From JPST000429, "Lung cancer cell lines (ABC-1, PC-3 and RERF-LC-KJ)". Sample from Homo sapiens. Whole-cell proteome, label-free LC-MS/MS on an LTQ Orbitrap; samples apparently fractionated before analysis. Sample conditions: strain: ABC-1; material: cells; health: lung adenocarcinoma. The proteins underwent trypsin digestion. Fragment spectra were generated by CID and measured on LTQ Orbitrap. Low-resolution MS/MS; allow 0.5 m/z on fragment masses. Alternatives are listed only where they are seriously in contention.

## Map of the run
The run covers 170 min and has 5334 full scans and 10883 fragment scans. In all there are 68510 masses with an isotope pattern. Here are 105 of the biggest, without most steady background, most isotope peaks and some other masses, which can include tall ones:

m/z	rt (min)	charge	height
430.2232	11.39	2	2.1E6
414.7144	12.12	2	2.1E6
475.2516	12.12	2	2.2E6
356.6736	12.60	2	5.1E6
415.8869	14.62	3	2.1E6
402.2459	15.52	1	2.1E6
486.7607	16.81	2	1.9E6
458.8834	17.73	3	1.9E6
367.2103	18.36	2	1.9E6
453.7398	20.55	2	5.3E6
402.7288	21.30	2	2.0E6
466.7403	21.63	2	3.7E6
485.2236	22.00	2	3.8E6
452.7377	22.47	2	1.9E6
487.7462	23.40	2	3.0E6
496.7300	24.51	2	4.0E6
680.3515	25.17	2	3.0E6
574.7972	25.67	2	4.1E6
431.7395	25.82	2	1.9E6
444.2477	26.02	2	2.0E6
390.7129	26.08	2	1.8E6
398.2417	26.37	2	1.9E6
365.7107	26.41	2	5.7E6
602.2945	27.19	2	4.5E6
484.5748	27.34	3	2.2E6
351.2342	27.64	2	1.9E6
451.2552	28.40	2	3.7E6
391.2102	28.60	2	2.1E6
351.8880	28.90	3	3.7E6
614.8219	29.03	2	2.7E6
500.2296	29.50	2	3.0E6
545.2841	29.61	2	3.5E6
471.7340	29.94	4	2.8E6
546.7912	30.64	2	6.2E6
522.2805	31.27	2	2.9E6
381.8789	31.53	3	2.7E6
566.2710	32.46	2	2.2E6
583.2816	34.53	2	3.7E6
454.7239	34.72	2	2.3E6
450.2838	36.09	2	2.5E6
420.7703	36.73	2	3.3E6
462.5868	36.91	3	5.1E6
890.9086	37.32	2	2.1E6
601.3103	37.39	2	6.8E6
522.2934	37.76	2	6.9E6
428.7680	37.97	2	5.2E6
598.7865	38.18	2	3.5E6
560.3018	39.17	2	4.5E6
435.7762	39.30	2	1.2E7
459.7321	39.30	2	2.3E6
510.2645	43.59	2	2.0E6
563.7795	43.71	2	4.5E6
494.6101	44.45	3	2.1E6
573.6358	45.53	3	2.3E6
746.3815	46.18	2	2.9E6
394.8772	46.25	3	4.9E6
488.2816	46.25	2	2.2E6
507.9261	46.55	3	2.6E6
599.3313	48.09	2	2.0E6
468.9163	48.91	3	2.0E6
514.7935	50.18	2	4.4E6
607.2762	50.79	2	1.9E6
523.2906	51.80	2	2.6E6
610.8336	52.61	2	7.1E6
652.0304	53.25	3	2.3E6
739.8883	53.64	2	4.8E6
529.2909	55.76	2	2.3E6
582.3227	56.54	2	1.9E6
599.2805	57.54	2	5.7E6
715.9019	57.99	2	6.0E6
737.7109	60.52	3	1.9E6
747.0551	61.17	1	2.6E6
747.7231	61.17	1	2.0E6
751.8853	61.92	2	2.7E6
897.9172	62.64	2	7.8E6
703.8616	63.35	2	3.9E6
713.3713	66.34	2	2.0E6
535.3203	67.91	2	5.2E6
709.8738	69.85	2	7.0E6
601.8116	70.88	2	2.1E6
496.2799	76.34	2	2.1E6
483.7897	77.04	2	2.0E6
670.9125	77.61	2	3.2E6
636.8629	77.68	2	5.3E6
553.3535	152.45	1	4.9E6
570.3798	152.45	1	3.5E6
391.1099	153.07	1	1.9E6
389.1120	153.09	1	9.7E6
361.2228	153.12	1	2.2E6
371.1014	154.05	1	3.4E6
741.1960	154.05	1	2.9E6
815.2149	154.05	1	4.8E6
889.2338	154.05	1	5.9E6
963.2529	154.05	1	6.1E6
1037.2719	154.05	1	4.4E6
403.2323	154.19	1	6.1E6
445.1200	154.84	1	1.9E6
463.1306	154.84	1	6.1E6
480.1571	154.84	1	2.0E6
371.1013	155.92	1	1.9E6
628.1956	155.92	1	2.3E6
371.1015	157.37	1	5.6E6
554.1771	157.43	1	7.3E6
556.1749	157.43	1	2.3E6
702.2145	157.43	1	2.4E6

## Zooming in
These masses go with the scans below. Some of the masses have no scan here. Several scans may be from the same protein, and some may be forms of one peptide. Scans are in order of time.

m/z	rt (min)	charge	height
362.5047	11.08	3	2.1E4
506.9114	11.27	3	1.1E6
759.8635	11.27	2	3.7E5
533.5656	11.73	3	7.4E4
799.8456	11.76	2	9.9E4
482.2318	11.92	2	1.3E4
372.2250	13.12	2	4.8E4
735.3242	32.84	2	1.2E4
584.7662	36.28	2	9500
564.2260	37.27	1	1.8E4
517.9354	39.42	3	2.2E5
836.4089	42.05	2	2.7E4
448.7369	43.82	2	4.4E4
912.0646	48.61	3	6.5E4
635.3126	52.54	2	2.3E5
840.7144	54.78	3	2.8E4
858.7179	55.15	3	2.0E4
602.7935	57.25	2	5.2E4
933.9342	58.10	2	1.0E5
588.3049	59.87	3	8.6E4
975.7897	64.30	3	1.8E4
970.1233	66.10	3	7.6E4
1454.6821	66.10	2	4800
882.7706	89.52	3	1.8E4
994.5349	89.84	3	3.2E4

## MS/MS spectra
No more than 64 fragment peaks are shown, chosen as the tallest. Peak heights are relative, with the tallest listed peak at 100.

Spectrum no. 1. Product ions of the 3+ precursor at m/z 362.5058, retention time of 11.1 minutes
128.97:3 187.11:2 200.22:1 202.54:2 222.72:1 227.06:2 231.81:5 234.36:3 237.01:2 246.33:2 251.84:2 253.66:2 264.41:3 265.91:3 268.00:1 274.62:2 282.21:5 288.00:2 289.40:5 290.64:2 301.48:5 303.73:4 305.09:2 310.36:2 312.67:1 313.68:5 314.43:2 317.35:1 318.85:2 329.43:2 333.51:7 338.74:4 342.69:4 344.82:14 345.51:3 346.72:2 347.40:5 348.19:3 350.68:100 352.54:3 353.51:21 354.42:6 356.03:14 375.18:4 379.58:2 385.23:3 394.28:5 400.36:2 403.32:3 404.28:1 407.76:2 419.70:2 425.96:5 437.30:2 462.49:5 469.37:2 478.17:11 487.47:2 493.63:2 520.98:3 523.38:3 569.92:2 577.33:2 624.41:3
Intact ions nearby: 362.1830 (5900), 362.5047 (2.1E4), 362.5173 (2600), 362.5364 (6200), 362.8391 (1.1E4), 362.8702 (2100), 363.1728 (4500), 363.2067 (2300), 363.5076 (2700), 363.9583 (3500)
Best candidate: QHAADTSEAR 45%
Peak labels: y2 = 246.33, y4 = 462.49, y5²⁺ = 282.21, b5 = 523.38, b6 = 624.41, b7²⁺ = 356.03

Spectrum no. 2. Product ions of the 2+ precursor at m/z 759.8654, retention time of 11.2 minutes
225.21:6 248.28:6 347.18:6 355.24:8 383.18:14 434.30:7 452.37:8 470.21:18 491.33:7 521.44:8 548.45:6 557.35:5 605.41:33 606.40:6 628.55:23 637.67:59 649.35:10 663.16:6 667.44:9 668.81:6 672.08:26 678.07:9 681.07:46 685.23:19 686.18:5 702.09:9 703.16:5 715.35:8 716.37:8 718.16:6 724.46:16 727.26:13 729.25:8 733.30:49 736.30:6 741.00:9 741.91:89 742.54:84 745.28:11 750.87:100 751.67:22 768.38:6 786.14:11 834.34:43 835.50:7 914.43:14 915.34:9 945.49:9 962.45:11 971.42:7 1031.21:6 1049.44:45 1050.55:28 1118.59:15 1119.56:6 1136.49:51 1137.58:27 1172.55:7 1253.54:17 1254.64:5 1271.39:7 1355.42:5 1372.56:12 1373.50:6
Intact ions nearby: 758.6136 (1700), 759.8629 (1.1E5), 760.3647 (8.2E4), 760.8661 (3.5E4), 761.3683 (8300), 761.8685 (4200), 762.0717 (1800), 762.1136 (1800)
Best candidate: ASSHSSQTQGGGSVTK 99%
Peak labels: y2 = 248.28, y3 = 347.18, y4 = 434.30, y5 = 491.33, y7 = 605.41, y8 = 733.30, y9 = 834.34, y10 = 962.45, y11 = 1049.44, y12 = 1136.49, y13²⁺ = 637.67, y14²⁺ = 681.07, y15²⁺ = 724.46, b4 = 383.18, b5 = 470.21, b6 = 557.35, b7 = 685.23, b8 = 786.14, b9 = 914.43, b10 = 971.42, b13 = 1172.55, b14 = 1271.39, b15 = 1372.56, y8-H2O = 715.35, y8-NH3 = 716.37, y10-NH3 = 945.49, b8-H2O = 768.38, b14-H2O = 1253.54, a4 = 355.24, prec-H2O²⁺ = 750.87, y7+i = 606.40, b7+i = 686.18, y9+i = 835.50, b9+i = 915.34, y11+i = 1050.55, y12+i = 1137.58, b14-H2O+i = 1254.64, b15+i = 1373.50

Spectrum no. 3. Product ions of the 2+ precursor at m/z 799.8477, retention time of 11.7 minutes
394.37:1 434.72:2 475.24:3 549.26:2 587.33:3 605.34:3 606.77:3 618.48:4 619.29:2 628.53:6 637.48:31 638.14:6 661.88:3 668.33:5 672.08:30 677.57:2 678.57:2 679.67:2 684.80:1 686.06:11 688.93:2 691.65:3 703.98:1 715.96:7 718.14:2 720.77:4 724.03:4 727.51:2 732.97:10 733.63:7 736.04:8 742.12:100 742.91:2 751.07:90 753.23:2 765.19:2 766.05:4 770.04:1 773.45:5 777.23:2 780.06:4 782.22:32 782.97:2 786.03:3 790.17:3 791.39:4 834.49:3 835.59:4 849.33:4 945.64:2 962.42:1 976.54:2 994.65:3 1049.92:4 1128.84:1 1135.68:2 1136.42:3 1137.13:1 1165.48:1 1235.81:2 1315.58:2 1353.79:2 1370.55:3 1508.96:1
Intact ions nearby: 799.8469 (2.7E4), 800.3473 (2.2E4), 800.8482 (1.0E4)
Best candidate: ASS[+79.9663]HSSQTQGGGSVTK 40%; ASSHS[+79.9663]SQTQGGGSVTK 30%; ASSHSS[+79.9663]QTQGGGSVTK 10%
Peak labels under the best match: y7 = 605.34, y8 = 733.63, y9 = 834.49, b9 = 994.65, y7-H2O = 587.33, y14-H3PO4²⁺ = 672.08, b8-NH3 = 849.33, b6 or y13²⁺ = 637.48, prec-H3PO4²⁺ = 751.07

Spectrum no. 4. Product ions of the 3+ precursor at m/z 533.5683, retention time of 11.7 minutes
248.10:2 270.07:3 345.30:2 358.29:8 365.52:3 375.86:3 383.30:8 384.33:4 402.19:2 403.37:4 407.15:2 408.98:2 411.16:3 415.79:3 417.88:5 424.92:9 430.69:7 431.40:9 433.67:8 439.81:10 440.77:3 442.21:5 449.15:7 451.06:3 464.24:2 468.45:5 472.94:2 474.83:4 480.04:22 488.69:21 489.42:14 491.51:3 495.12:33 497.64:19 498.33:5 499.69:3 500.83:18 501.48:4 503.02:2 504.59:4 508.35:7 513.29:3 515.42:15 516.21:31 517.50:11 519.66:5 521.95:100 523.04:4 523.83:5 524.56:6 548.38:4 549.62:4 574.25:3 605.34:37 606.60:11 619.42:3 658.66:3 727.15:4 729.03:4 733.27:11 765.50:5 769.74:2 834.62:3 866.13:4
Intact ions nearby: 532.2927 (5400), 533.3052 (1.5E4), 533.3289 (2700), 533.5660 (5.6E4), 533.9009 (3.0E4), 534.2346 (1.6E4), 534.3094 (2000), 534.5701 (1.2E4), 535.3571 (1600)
Best candidate: AS[+79.9663]SHSSQTQGGGSVTK 25%; ASSHS[+79.9663]SQTQGGGSVTK 25%; ASS[+79.9663]HSSQTQGGGSVTK 25%; ASSHSS[+79.9663]QTQGGGSVTK 20%
Peak labels under the best match: y2 = 248.10, y6 = 548.38, y7 = 605.34, y8 = 733.27, b7²⁺ = 383.30, b9²⁺ = 497.64, y8-H2O²⁺ = 358.29, y11-H2O²⁺ = 516.21, b6-H3PO4²⁺ = 270.07, b8-H2O²⁺ = 424.92, b9-H2O²⁺ = 488.69, prec-H3PO4³⁺ = 500.83

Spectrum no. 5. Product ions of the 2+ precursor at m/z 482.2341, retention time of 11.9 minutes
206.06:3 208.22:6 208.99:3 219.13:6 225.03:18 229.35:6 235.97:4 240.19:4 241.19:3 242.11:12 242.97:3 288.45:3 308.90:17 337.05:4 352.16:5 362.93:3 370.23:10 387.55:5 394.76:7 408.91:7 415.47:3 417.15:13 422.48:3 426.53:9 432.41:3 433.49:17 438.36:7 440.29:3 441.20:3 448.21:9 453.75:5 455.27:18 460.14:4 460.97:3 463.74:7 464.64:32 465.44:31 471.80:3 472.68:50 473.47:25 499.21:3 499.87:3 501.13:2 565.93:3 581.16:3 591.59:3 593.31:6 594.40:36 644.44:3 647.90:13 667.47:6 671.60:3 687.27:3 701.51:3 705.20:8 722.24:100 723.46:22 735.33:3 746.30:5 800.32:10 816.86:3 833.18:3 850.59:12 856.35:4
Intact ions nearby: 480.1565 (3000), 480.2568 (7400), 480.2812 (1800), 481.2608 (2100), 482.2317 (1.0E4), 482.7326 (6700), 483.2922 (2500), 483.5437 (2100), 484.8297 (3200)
Best candidate: IQQESGC[+71.0371]K 90%
Peak labels: y5 = 594.40, y6 = 722.24, y7 = 850.59, b2 = 242.11, b3 = 370.23, b4 = 499.21, y4-NH3 = 448.21, b2-NH3 = 225.03, b7-NH3 = 800.32

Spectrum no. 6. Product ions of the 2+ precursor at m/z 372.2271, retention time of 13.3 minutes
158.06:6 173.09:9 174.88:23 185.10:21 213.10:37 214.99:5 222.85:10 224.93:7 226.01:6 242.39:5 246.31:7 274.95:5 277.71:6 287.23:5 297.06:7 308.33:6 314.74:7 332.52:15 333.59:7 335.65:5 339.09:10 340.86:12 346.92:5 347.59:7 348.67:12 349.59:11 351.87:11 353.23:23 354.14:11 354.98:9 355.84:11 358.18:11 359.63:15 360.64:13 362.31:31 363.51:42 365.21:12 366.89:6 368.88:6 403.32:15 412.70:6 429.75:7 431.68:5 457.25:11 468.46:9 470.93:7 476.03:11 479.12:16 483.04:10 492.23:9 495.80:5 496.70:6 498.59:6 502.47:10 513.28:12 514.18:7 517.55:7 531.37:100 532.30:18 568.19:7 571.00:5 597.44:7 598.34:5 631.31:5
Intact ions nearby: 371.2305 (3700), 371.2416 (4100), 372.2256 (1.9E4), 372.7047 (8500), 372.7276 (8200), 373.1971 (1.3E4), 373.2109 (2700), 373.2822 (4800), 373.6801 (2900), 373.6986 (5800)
Best candidate: VIQAGQK 95%
Peak labels: y4 = 403.32, y5 = 531.37, b2 = 213.10, b6 = 597.44, a2 = 185.10, prec-H2O²⁺ = 363.51, y5+i = 532.30

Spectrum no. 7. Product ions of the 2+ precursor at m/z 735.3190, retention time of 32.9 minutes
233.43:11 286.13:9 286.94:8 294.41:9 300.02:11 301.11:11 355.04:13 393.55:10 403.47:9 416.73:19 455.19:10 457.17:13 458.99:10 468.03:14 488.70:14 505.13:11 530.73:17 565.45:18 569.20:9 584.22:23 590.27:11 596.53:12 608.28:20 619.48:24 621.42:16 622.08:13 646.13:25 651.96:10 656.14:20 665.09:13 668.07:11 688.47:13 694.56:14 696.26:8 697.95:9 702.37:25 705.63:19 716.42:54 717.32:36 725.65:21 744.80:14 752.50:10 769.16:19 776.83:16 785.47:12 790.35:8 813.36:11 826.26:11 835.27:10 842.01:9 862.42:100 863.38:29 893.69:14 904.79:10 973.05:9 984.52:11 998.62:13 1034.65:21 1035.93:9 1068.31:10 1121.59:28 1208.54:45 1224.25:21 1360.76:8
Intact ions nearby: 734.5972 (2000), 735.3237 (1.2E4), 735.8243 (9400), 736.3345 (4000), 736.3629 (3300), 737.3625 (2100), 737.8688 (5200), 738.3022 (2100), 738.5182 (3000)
Best candidate: C[+71.0371]SSSGDPAEYNLR 85%
Peak labels: y4 = 565.45, y5 = 694.56, y7 = 862.42, y9 = 1034.65, y10 = 1121.59, y11 = 1208.54, b6 = 608.28, b10 = 1068.31, b6-H2O = 590.27, y7+i = 863.38

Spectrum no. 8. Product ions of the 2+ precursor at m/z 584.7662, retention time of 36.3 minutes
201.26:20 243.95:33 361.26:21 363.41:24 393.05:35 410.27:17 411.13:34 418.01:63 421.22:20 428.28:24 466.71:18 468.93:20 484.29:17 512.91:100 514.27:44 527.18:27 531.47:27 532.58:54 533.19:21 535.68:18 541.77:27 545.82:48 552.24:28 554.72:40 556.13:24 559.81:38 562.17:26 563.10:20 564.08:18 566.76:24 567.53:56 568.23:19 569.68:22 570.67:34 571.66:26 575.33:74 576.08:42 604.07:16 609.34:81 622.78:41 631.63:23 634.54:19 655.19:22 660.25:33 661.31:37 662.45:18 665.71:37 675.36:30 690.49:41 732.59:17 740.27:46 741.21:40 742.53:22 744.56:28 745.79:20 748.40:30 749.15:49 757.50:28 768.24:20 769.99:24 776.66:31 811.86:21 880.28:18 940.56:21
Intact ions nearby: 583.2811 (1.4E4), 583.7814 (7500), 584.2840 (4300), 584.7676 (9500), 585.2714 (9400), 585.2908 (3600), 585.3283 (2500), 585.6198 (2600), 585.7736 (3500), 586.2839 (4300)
Best candidate: EVSLMAEM[+15.9949]DK 80%; EVSLM[+15.9949]AEMDK 10%
Peak labels under the best match: y5 = 609.34, y6 = 740.27, y8 = 940.56, b4-H2O = 411.13, a2 = 201.26

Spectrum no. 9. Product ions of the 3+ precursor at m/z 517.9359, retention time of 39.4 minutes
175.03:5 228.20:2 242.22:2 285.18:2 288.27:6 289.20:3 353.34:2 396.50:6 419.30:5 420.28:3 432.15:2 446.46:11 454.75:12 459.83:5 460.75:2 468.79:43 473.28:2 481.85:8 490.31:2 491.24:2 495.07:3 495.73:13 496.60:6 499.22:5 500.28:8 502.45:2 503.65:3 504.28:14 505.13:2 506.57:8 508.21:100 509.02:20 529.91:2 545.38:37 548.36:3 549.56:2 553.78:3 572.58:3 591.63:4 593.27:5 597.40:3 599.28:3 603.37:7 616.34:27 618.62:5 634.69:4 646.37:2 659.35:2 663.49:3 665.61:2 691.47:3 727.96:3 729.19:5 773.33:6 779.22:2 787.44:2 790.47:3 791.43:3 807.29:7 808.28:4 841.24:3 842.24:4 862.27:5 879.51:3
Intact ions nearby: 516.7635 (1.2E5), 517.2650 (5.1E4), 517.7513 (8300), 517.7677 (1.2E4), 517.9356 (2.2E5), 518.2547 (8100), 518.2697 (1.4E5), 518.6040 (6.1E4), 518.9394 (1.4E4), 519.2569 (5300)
Best candidate: KIENC[+71.0371]NYAVELGK 45%; KLENC[+71.0371]NYAVELGK 45%
Peak labels under the best match: y4 = 446.46, y5 = 545.38, y6 = 616.34, b2 = 242.22, b5 = 659.35, b6 = 773.33, b7²⁺ = 468.79, b8²⁺ = 504.28

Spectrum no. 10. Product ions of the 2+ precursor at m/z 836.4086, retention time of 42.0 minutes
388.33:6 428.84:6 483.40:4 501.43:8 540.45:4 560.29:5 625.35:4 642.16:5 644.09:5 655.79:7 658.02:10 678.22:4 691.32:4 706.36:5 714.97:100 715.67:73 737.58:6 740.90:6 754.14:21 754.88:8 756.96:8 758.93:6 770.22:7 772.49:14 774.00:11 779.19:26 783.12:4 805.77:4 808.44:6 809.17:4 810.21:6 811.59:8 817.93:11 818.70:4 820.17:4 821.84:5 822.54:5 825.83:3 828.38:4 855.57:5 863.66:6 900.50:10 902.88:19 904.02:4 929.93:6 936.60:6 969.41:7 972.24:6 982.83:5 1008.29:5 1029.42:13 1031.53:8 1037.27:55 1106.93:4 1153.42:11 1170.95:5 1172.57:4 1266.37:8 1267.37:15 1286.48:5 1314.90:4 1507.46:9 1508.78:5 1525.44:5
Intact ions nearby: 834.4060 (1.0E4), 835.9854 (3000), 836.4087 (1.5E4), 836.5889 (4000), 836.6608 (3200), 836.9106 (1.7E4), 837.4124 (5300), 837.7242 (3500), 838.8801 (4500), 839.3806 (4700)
Best candidate: ENPC[+71.0371]QEQGDVIQIK 90%
Peak labels: y3 = 388.33, y4 = 501.43, y6 = 715.67, y9 = 1029.42, y12²⁺ = 714.97, y4-H2O = 483.40, b5-H2O = 625.35, b6-H2O = 754.14, b10-H2O = 1153.42, b13-NH3 = 1508.78, y7 or b6 = 772.49, y8 or b7 = 900.50

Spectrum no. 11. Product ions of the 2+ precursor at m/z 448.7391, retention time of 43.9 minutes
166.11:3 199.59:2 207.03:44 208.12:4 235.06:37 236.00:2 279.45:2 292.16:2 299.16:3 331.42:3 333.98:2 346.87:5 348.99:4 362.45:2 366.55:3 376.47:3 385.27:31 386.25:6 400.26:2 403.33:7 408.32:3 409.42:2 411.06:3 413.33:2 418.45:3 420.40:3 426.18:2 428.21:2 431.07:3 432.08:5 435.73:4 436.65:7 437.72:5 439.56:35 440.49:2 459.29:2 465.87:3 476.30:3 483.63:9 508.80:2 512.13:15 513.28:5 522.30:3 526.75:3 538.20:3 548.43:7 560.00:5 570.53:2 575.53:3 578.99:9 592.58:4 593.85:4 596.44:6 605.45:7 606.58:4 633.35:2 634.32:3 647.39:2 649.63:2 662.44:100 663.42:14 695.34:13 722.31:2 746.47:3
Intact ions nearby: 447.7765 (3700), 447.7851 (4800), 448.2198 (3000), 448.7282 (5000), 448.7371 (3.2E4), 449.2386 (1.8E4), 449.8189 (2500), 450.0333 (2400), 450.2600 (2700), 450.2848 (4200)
Best candidate: SFGGYPLR 95%
Peak labels: y3 = 385.27, y4 = 548.43, y5 = 605.45, y6 = 662.44, b2 = 235.06, b3 = 292.16, b5 = 512.13, b7 = 722.31, a2 = 207.03, prec-H2O²⁺ = 439.56, y3+i = 386.25, b5+i = 513.28, y5+i = 606.58, y6+i = 663.42

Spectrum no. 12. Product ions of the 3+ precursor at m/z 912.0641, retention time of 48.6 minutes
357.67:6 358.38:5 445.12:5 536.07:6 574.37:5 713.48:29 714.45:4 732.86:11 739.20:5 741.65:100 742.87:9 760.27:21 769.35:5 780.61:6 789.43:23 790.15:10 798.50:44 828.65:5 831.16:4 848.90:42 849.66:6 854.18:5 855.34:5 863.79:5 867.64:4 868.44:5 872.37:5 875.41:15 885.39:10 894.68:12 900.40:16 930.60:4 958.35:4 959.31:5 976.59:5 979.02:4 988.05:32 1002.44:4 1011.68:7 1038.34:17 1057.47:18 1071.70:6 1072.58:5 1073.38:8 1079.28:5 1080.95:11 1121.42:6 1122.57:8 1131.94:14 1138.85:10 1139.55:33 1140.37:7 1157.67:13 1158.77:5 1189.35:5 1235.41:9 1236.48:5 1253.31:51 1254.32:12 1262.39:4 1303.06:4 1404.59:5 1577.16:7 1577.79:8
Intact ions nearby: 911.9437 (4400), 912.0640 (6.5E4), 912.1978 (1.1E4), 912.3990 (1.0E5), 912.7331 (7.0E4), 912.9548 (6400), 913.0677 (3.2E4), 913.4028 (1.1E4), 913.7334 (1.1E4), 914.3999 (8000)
Best candidate: NDQDTWDYTNPNLSGQGDPGSNPNK 99%
Peak labels: y7 = 713.48, y8 = 828.65, y9 = 885.39, y11²⁺ = 536.07, y12 = 1157.67, y15²⁺ = 741.65, y16²⁺ = 798.50, y17²⁺ = 848.90, y18²⁺ = 930.60, y19²⁺ = 988.05, y20²⁺ = 1080.95, y23²⁺ = 1253.31, b5 = 574.37, b6 = 760.27, b7 = 875.41, b8 = 1038.34, b9 = 1139.55, b18²⁺ = 1011.68, y9-NH3 = 868.44, y19-H2O²⁺ = 979.02, b9-H2O = 1121.42, b10-H2O = 1235.41, b18-H2O²⁺ = 1002.44, b13²⁺ or y16-H2O²⁺ = 789.43, y21²⁺ or b21²⁺ = 1131.94, y7+i = 714.45, b9+i = 1140.37, y12+i = 1158.77

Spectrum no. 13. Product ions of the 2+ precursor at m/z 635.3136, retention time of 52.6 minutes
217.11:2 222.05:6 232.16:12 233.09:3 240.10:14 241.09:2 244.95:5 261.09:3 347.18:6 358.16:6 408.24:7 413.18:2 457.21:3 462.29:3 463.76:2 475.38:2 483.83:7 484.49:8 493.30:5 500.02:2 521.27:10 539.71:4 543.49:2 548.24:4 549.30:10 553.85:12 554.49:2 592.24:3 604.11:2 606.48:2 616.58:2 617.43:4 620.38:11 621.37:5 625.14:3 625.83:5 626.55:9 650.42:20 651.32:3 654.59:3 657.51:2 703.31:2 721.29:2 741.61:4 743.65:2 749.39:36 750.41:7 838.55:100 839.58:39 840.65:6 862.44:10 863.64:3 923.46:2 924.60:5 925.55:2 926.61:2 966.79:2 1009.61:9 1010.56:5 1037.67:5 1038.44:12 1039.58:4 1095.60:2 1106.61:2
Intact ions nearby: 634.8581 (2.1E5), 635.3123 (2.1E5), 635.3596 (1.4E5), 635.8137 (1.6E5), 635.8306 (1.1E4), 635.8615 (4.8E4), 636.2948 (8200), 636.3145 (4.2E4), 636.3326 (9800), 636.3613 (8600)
Best candidate: YPFIVTSDDGR 99%
Peak labels: y2 = 232.16, y3 = 347.18, y4 = 462.29, y5 = 549.30, y6 = 650.42, y7 = 749.39, y8 = 862.44, y9 = 1009.61, y10²⁺ = 553.85, b2 = 261.09, b3 = 408.24, b4 = 521.27, b5 = 620.38, b8 = 923.46, b9 = 1038.44, a4 = 493.30, prec-H2O²⁺ = 626.55, b5+i = 621.37, y6+i = 651.32, y7+i = 750.41, y8+i = 863.64, b9+i = 1039.58

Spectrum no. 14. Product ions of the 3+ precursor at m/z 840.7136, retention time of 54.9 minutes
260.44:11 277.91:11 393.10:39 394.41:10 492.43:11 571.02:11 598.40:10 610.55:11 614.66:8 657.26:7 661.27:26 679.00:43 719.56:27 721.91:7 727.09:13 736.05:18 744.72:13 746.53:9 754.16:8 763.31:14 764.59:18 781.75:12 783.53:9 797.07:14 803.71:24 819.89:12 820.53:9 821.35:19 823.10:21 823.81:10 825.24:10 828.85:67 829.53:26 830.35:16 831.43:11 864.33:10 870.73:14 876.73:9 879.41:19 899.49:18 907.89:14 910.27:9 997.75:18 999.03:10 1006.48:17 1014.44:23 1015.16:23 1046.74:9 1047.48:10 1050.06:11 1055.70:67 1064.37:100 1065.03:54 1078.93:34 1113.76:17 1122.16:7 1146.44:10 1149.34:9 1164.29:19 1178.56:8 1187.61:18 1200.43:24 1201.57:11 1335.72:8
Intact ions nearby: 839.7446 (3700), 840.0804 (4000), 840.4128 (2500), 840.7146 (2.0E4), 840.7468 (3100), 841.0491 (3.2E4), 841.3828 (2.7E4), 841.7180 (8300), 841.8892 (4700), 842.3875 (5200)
Best candidate: HTQENC[+71.0371]ETWGVNGETGTLVDMK 90%
Peak labels: y2 = 277.91, y3 = 393.10, y4 = 492.43, y7 = 763.31, y8 = 864.33, y13²⁺ = 661.27, y14²⁺ = 754.16, b8 = 1014.44, b9 = 1200.43, b11²⁺ = 679.00, b12²⁺ = 736.05, b13²⁺ = 764.59, b14²⁺ = 828.85, b15²⁺ = 879.41, b16²⁺ = 907.89, b18²⁺ = 1015.16, b19²⁺ = 1064.37, b20²⁺ = 1122.16, b21²⁺ = 1187.61, b14-H2O²⁺ = 819.89, b19-H2O²⁺ = 1055.70, b21-H2O²⁺ = 1178.56, b9+i = 1201.57

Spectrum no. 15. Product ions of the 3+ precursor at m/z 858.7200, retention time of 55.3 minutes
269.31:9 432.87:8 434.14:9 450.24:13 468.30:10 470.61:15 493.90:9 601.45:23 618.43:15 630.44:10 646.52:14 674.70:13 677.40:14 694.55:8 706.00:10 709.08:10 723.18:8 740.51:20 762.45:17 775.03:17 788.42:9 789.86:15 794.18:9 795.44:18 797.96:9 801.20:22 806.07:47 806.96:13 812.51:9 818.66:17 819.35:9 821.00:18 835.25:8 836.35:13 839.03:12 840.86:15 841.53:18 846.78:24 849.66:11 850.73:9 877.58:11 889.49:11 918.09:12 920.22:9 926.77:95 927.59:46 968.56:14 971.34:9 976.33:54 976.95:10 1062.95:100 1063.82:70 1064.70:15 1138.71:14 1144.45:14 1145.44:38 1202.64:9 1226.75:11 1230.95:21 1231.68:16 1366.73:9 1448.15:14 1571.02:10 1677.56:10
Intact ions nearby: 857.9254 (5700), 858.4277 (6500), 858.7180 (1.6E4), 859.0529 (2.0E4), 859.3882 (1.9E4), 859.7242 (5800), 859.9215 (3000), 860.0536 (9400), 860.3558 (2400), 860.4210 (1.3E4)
Best candidate: N[+0.9840]GNYC[+71.0371]VLQMDQSYKPDENEVR 70%; NGN[+0.9840]YC[+71.0371]VLQMDQSYKPDENEVR 15%
Peak labels under the best match: y5 = 646.52, y12²⁺ = 740.51, y13²⁺ = 806.07, y15²⁺ = 926.77, y16²⁺ = 976.33, y17²⁺ = 1062.95, y18²⁺ = 1144.45, b4 = 450.24, b6 = 723.18, b7 = 836.35, y8-H2O = 968.56, b7-NH3 = 819.35, y8²⁺ or y12³⁺ = 493.90

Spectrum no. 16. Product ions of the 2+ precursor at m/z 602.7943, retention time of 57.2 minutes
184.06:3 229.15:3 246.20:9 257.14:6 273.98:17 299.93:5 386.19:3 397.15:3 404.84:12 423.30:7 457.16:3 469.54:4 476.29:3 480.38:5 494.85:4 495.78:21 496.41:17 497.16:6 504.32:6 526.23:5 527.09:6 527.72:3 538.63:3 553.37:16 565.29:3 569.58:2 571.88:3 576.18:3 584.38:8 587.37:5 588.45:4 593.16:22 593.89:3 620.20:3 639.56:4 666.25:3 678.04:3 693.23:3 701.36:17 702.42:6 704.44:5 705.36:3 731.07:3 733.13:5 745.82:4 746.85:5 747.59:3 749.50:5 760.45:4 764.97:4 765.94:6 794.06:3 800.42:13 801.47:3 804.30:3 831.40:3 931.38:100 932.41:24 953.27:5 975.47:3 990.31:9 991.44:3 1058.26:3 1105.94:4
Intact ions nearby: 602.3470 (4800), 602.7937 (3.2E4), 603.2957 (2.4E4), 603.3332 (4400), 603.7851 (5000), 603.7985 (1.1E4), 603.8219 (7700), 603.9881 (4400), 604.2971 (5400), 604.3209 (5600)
Best candidate: VC[+71.0371]MVYDLYK 90%
Peak labels: y3 = 423.30, y5 = 701.36, y6 = 800.42, y7 = 931.38, y8²⁺ = 553.37, b2 = 273.98, b4 = 504.32, a2 = 246.20, y5+i = 702.42, y6+i = 801.47, y7+i = 932.41

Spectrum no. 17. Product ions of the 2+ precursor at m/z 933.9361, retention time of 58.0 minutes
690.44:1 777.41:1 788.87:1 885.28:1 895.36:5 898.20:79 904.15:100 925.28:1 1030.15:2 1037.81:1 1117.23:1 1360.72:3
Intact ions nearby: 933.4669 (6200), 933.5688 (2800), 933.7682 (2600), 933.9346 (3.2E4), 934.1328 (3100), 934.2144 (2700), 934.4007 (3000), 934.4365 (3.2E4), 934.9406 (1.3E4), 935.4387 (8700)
Best candidate: unassigned

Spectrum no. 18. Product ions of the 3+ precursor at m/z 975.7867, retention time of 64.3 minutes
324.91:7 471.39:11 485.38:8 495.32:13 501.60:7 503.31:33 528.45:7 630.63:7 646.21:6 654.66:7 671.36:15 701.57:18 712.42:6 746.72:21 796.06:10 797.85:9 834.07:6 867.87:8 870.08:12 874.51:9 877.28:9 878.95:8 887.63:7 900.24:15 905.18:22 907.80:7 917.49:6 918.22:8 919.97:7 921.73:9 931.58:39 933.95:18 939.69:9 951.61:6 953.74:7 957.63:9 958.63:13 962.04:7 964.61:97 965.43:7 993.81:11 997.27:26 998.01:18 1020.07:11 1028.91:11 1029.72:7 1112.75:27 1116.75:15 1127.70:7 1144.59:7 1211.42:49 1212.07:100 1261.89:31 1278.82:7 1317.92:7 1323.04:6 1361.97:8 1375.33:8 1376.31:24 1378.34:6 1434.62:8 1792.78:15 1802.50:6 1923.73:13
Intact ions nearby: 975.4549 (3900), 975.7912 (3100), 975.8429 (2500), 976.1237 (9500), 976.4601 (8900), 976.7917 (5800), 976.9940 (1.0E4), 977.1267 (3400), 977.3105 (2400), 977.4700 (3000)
Best candidate: M[+15.9949]GQAVPAPTGAPPGGQ[+0.9840]PDYSAAWAEYYR 90%
Peak labels: y3 = 501.60, y4 = 630.63, y5 = 701.57, y6 = 887.63, y7 = 958.63, y9 = 1116.75, y12²⁺ = 746.72, y15²⁺ = 867.87, y17²⁺ = 964.61, y19²⁺ = 1028.91, y23²⁺ = 1212.07, y24²⁺ = 1261.89, b5 = 503.31, b7 = 671.36, b16 = 1434.62, b27²⁺ = 1376.31, b5-H2O = 485.38, b22²⁺ or y19-H2O²⁺ = 1020.07

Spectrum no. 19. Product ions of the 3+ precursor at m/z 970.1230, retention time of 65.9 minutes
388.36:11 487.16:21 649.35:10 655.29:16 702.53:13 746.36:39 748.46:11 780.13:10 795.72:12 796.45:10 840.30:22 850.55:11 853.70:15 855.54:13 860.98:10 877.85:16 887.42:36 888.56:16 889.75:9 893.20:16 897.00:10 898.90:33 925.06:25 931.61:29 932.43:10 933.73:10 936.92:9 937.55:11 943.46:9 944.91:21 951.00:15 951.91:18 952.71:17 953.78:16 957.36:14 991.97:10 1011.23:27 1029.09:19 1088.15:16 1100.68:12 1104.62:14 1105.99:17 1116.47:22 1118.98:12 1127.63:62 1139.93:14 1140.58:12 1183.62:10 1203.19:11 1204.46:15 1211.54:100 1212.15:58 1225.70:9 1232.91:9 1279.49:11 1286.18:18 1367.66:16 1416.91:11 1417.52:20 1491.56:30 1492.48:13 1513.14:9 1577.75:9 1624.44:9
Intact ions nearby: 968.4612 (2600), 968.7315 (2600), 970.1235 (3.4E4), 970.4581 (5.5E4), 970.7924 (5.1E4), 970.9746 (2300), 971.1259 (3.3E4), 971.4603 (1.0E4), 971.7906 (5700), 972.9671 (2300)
Relative to scan 18, the neutral mass is about 16.99 Da lighter. Recurring here: scan 18's y6, y9 and y12²⁺. Moved by the same mass, divided by the ion's charge: scan 18's b16 to 1417.52, b27²⁺ to 1367.66.
Best candidate: MGQAVPAPTGAPPGGQPDYSAAWAEYYR 90%
Peak labels: y6 = 887.42, y9 = 1116.47, y10 = 1279.49, y12 = 1491.56, y12²⁺ = 746.36, y21²⁺ = 1127.63, y23²⁺ = 1211.54, b5 = 487.16, b7 = 655.29, b16 = 1417.52, b19²⁺ = 897.00, b23²⁺ = 1104.62, b24²⁺ = 1139.93, b25²⁺ = 1204.46, b26²⁺ = 1286.18, b27²⁺ = 1367.66, b20-H2O²⁺ = 931.61, y6+i = 888.56, y12+i = 1492.48

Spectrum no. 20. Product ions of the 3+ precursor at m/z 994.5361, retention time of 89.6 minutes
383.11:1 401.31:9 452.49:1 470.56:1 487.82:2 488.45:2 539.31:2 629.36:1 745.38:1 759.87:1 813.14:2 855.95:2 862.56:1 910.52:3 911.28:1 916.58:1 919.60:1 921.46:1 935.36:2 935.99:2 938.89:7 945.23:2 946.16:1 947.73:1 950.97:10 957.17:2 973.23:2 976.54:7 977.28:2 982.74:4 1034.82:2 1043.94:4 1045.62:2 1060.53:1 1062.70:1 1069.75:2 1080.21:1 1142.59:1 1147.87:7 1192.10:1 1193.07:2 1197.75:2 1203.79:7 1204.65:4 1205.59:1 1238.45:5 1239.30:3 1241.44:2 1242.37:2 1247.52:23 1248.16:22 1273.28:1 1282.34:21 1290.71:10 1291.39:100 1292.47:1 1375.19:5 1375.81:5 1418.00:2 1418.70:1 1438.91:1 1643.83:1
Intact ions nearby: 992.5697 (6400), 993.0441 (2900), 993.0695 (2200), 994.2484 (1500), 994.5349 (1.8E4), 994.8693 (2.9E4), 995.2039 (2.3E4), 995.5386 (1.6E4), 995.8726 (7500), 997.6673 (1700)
Best candidate: unidentified

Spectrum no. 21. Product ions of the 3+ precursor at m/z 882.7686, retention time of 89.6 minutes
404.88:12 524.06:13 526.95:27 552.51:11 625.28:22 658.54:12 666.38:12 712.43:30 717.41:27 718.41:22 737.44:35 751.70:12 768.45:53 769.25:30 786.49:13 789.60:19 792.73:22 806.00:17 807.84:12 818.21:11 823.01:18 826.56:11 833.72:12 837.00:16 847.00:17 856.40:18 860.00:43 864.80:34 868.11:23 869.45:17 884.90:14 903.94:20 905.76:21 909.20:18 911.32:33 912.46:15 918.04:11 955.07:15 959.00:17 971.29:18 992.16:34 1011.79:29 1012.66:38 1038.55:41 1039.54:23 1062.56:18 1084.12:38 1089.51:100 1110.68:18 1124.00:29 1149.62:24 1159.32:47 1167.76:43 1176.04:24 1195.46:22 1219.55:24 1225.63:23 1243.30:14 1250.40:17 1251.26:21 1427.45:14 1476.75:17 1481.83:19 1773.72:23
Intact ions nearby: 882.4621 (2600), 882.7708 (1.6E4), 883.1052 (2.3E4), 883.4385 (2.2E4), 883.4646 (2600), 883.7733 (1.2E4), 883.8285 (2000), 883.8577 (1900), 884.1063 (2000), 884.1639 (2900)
Best candidate: YDAMALGNHEFDN[+0.9840]GVEGLIEPLLK 40%
Peak labels: y6 = 712.43, y9 = 1011.79, y10 = 1110.68, y11 = 1167.76, b11²⁺ = 625.28, b17²⁺ = 911.32, b18-H2O²⁺ = 959.00, b15²⁺ or b8-H2O = 818.21

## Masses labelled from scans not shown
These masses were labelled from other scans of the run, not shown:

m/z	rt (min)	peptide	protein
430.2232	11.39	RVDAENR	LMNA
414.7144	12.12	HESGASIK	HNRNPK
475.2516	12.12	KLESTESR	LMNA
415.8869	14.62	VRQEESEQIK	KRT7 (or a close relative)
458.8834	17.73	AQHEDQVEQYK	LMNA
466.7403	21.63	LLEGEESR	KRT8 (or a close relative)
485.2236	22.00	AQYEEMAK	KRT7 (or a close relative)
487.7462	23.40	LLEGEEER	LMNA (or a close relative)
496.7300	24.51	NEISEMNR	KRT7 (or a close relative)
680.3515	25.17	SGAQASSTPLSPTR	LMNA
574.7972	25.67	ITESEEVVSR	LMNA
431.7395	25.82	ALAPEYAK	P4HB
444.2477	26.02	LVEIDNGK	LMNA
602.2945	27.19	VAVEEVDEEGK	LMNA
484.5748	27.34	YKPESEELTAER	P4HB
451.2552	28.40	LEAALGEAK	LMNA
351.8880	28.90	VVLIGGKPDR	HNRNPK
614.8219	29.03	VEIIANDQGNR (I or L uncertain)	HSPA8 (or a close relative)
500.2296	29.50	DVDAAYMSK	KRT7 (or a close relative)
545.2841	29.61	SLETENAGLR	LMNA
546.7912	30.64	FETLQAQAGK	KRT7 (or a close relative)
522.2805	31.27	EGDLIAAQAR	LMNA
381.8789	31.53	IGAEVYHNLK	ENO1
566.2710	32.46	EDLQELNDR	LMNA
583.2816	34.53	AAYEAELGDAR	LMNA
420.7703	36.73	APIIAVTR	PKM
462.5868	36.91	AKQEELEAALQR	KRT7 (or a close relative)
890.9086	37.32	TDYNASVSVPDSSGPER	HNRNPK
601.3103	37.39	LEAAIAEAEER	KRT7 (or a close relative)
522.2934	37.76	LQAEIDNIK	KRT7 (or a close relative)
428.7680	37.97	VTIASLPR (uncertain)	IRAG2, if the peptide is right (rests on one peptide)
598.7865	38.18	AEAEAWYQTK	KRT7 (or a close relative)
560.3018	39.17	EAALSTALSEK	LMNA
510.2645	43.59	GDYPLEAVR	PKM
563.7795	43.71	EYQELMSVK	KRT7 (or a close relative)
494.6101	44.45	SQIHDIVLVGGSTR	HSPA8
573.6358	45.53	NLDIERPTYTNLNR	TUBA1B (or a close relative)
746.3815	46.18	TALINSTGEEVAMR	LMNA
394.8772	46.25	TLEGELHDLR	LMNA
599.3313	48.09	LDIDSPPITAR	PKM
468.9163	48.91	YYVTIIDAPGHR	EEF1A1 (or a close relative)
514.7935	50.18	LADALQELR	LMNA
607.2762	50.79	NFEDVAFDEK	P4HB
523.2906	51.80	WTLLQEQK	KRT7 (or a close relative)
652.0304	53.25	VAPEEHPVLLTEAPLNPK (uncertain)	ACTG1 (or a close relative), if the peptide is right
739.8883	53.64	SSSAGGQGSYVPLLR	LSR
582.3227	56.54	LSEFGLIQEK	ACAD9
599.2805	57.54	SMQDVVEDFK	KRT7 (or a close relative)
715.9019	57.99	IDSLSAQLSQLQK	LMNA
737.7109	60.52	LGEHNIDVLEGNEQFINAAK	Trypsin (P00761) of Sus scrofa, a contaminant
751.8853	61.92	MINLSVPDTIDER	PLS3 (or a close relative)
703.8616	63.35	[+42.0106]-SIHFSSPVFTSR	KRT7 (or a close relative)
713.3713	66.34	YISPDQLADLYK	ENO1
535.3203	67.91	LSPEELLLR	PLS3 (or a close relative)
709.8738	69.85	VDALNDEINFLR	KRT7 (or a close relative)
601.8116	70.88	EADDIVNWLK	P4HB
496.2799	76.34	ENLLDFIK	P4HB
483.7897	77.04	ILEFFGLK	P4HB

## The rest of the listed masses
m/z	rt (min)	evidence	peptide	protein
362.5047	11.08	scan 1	QHAADTSEAR (only a guess)	SPATS2L, if the peptide is right
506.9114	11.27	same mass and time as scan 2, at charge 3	ASSHSSQTQGGGSVTK	LMNA
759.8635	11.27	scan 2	ASSHSSQTQGGGSVTK	LMNA
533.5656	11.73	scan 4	AS[+79.9663]SHSSQTQGGGSVTK (site uncertain)	LMNA
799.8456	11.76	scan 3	ASS[+79.9663]HSSQTQGGGSVTK (site uncertain)	LMNA
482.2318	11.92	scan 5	IQQESGC[+71.0371]K	FUBP1
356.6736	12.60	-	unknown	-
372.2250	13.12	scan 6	VIQAGQK	STS
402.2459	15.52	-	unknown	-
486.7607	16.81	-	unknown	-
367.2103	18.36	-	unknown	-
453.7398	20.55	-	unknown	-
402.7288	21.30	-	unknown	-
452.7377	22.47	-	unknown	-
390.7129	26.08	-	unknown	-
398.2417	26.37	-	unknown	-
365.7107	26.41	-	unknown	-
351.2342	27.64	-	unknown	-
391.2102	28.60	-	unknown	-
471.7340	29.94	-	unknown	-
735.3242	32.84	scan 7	C[+71.0371]SSSGDPAEYNLR	LMNA
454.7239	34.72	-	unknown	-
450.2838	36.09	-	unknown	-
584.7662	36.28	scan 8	EVSLMAEM[+15.9949]DK (site uncertain)	SPATS2L
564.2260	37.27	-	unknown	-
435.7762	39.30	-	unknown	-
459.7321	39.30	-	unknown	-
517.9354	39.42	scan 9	KIENC[+71.0371]NYAVELGK (I or L uncertain)	PLS3 (or a close relative)
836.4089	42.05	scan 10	ENPC[+71.0371]QEQGDVIQIK	NELFA
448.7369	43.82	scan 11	SFGGYPLR	ALPP (or a close relative)
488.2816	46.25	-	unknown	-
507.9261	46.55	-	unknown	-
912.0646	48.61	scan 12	NDQDTWDYTNPNLSGQGDPGSNPNK	HNRNPL
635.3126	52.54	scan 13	YPFIVTSDDGR	NT5E
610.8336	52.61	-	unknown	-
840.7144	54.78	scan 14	HTQENC[+71.0371]ETWGVNGETGTLVDMK	CCT3
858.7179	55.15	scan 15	N[+0.9840]GNYC[+71.0371]VLQMDQSYKPDENEVR (site uncertain)	ATIC
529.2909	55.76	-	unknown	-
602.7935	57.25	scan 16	VC[+71.0371]MVYDLYK	ATIC
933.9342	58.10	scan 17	unknown	-
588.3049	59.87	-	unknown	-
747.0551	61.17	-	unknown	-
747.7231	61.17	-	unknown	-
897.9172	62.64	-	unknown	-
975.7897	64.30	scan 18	M[+15.9949]GQAVPAPTGAPPGGQ[+0.9840]PDYSAAWAEYYR	FUBP1
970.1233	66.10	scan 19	MGQAVPAPTGAPPGGQPDYSAAWAEYYR	FUBP1
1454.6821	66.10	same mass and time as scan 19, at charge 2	MGQAVPAPTGAPPGGQPDYSAAWAEYYR	FUBP1
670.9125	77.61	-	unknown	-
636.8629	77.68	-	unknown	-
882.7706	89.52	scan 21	YDAMALGNHEFDN[+0.9840]GVEGLIEPLLK (only a guess)	NT5E, if the peptide is right
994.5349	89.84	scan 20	unknown	-
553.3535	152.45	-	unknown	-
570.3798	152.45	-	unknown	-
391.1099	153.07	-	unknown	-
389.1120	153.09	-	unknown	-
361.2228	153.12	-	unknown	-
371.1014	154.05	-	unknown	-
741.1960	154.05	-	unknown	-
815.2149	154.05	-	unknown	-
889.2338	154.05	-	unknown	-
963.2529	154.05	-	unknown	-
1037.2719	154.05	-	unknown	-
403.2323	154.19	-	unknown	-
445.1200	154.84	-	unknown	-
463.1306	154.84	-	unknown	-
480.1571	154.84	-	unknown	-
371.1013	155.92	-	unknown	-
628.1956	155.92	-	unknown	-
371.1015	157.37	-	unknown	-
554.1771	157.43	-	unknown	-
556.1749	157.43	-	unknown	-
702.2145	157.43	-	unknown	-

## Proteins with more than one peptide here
- Scans 2, 3, 4 and 7: 2 peptides of Prelamin-A/C (LMNA, P02545). These scans cover residues 402-417 and 570-582 of its 664 residues.
- Scans 5, 18 and 19: 2 peptides of Far upstream element-binding protein 1 (FUBP1, Q96AE4). These scans cover residues 126-133 and 593-620 of its 644 residues.
- Scans 15 and 16: 2 peptides of Bifunctional purine biosynthesis protein ATIC (ATIC, P31939). These scans cover residues 286-294 and 359-379 of its 592 residues.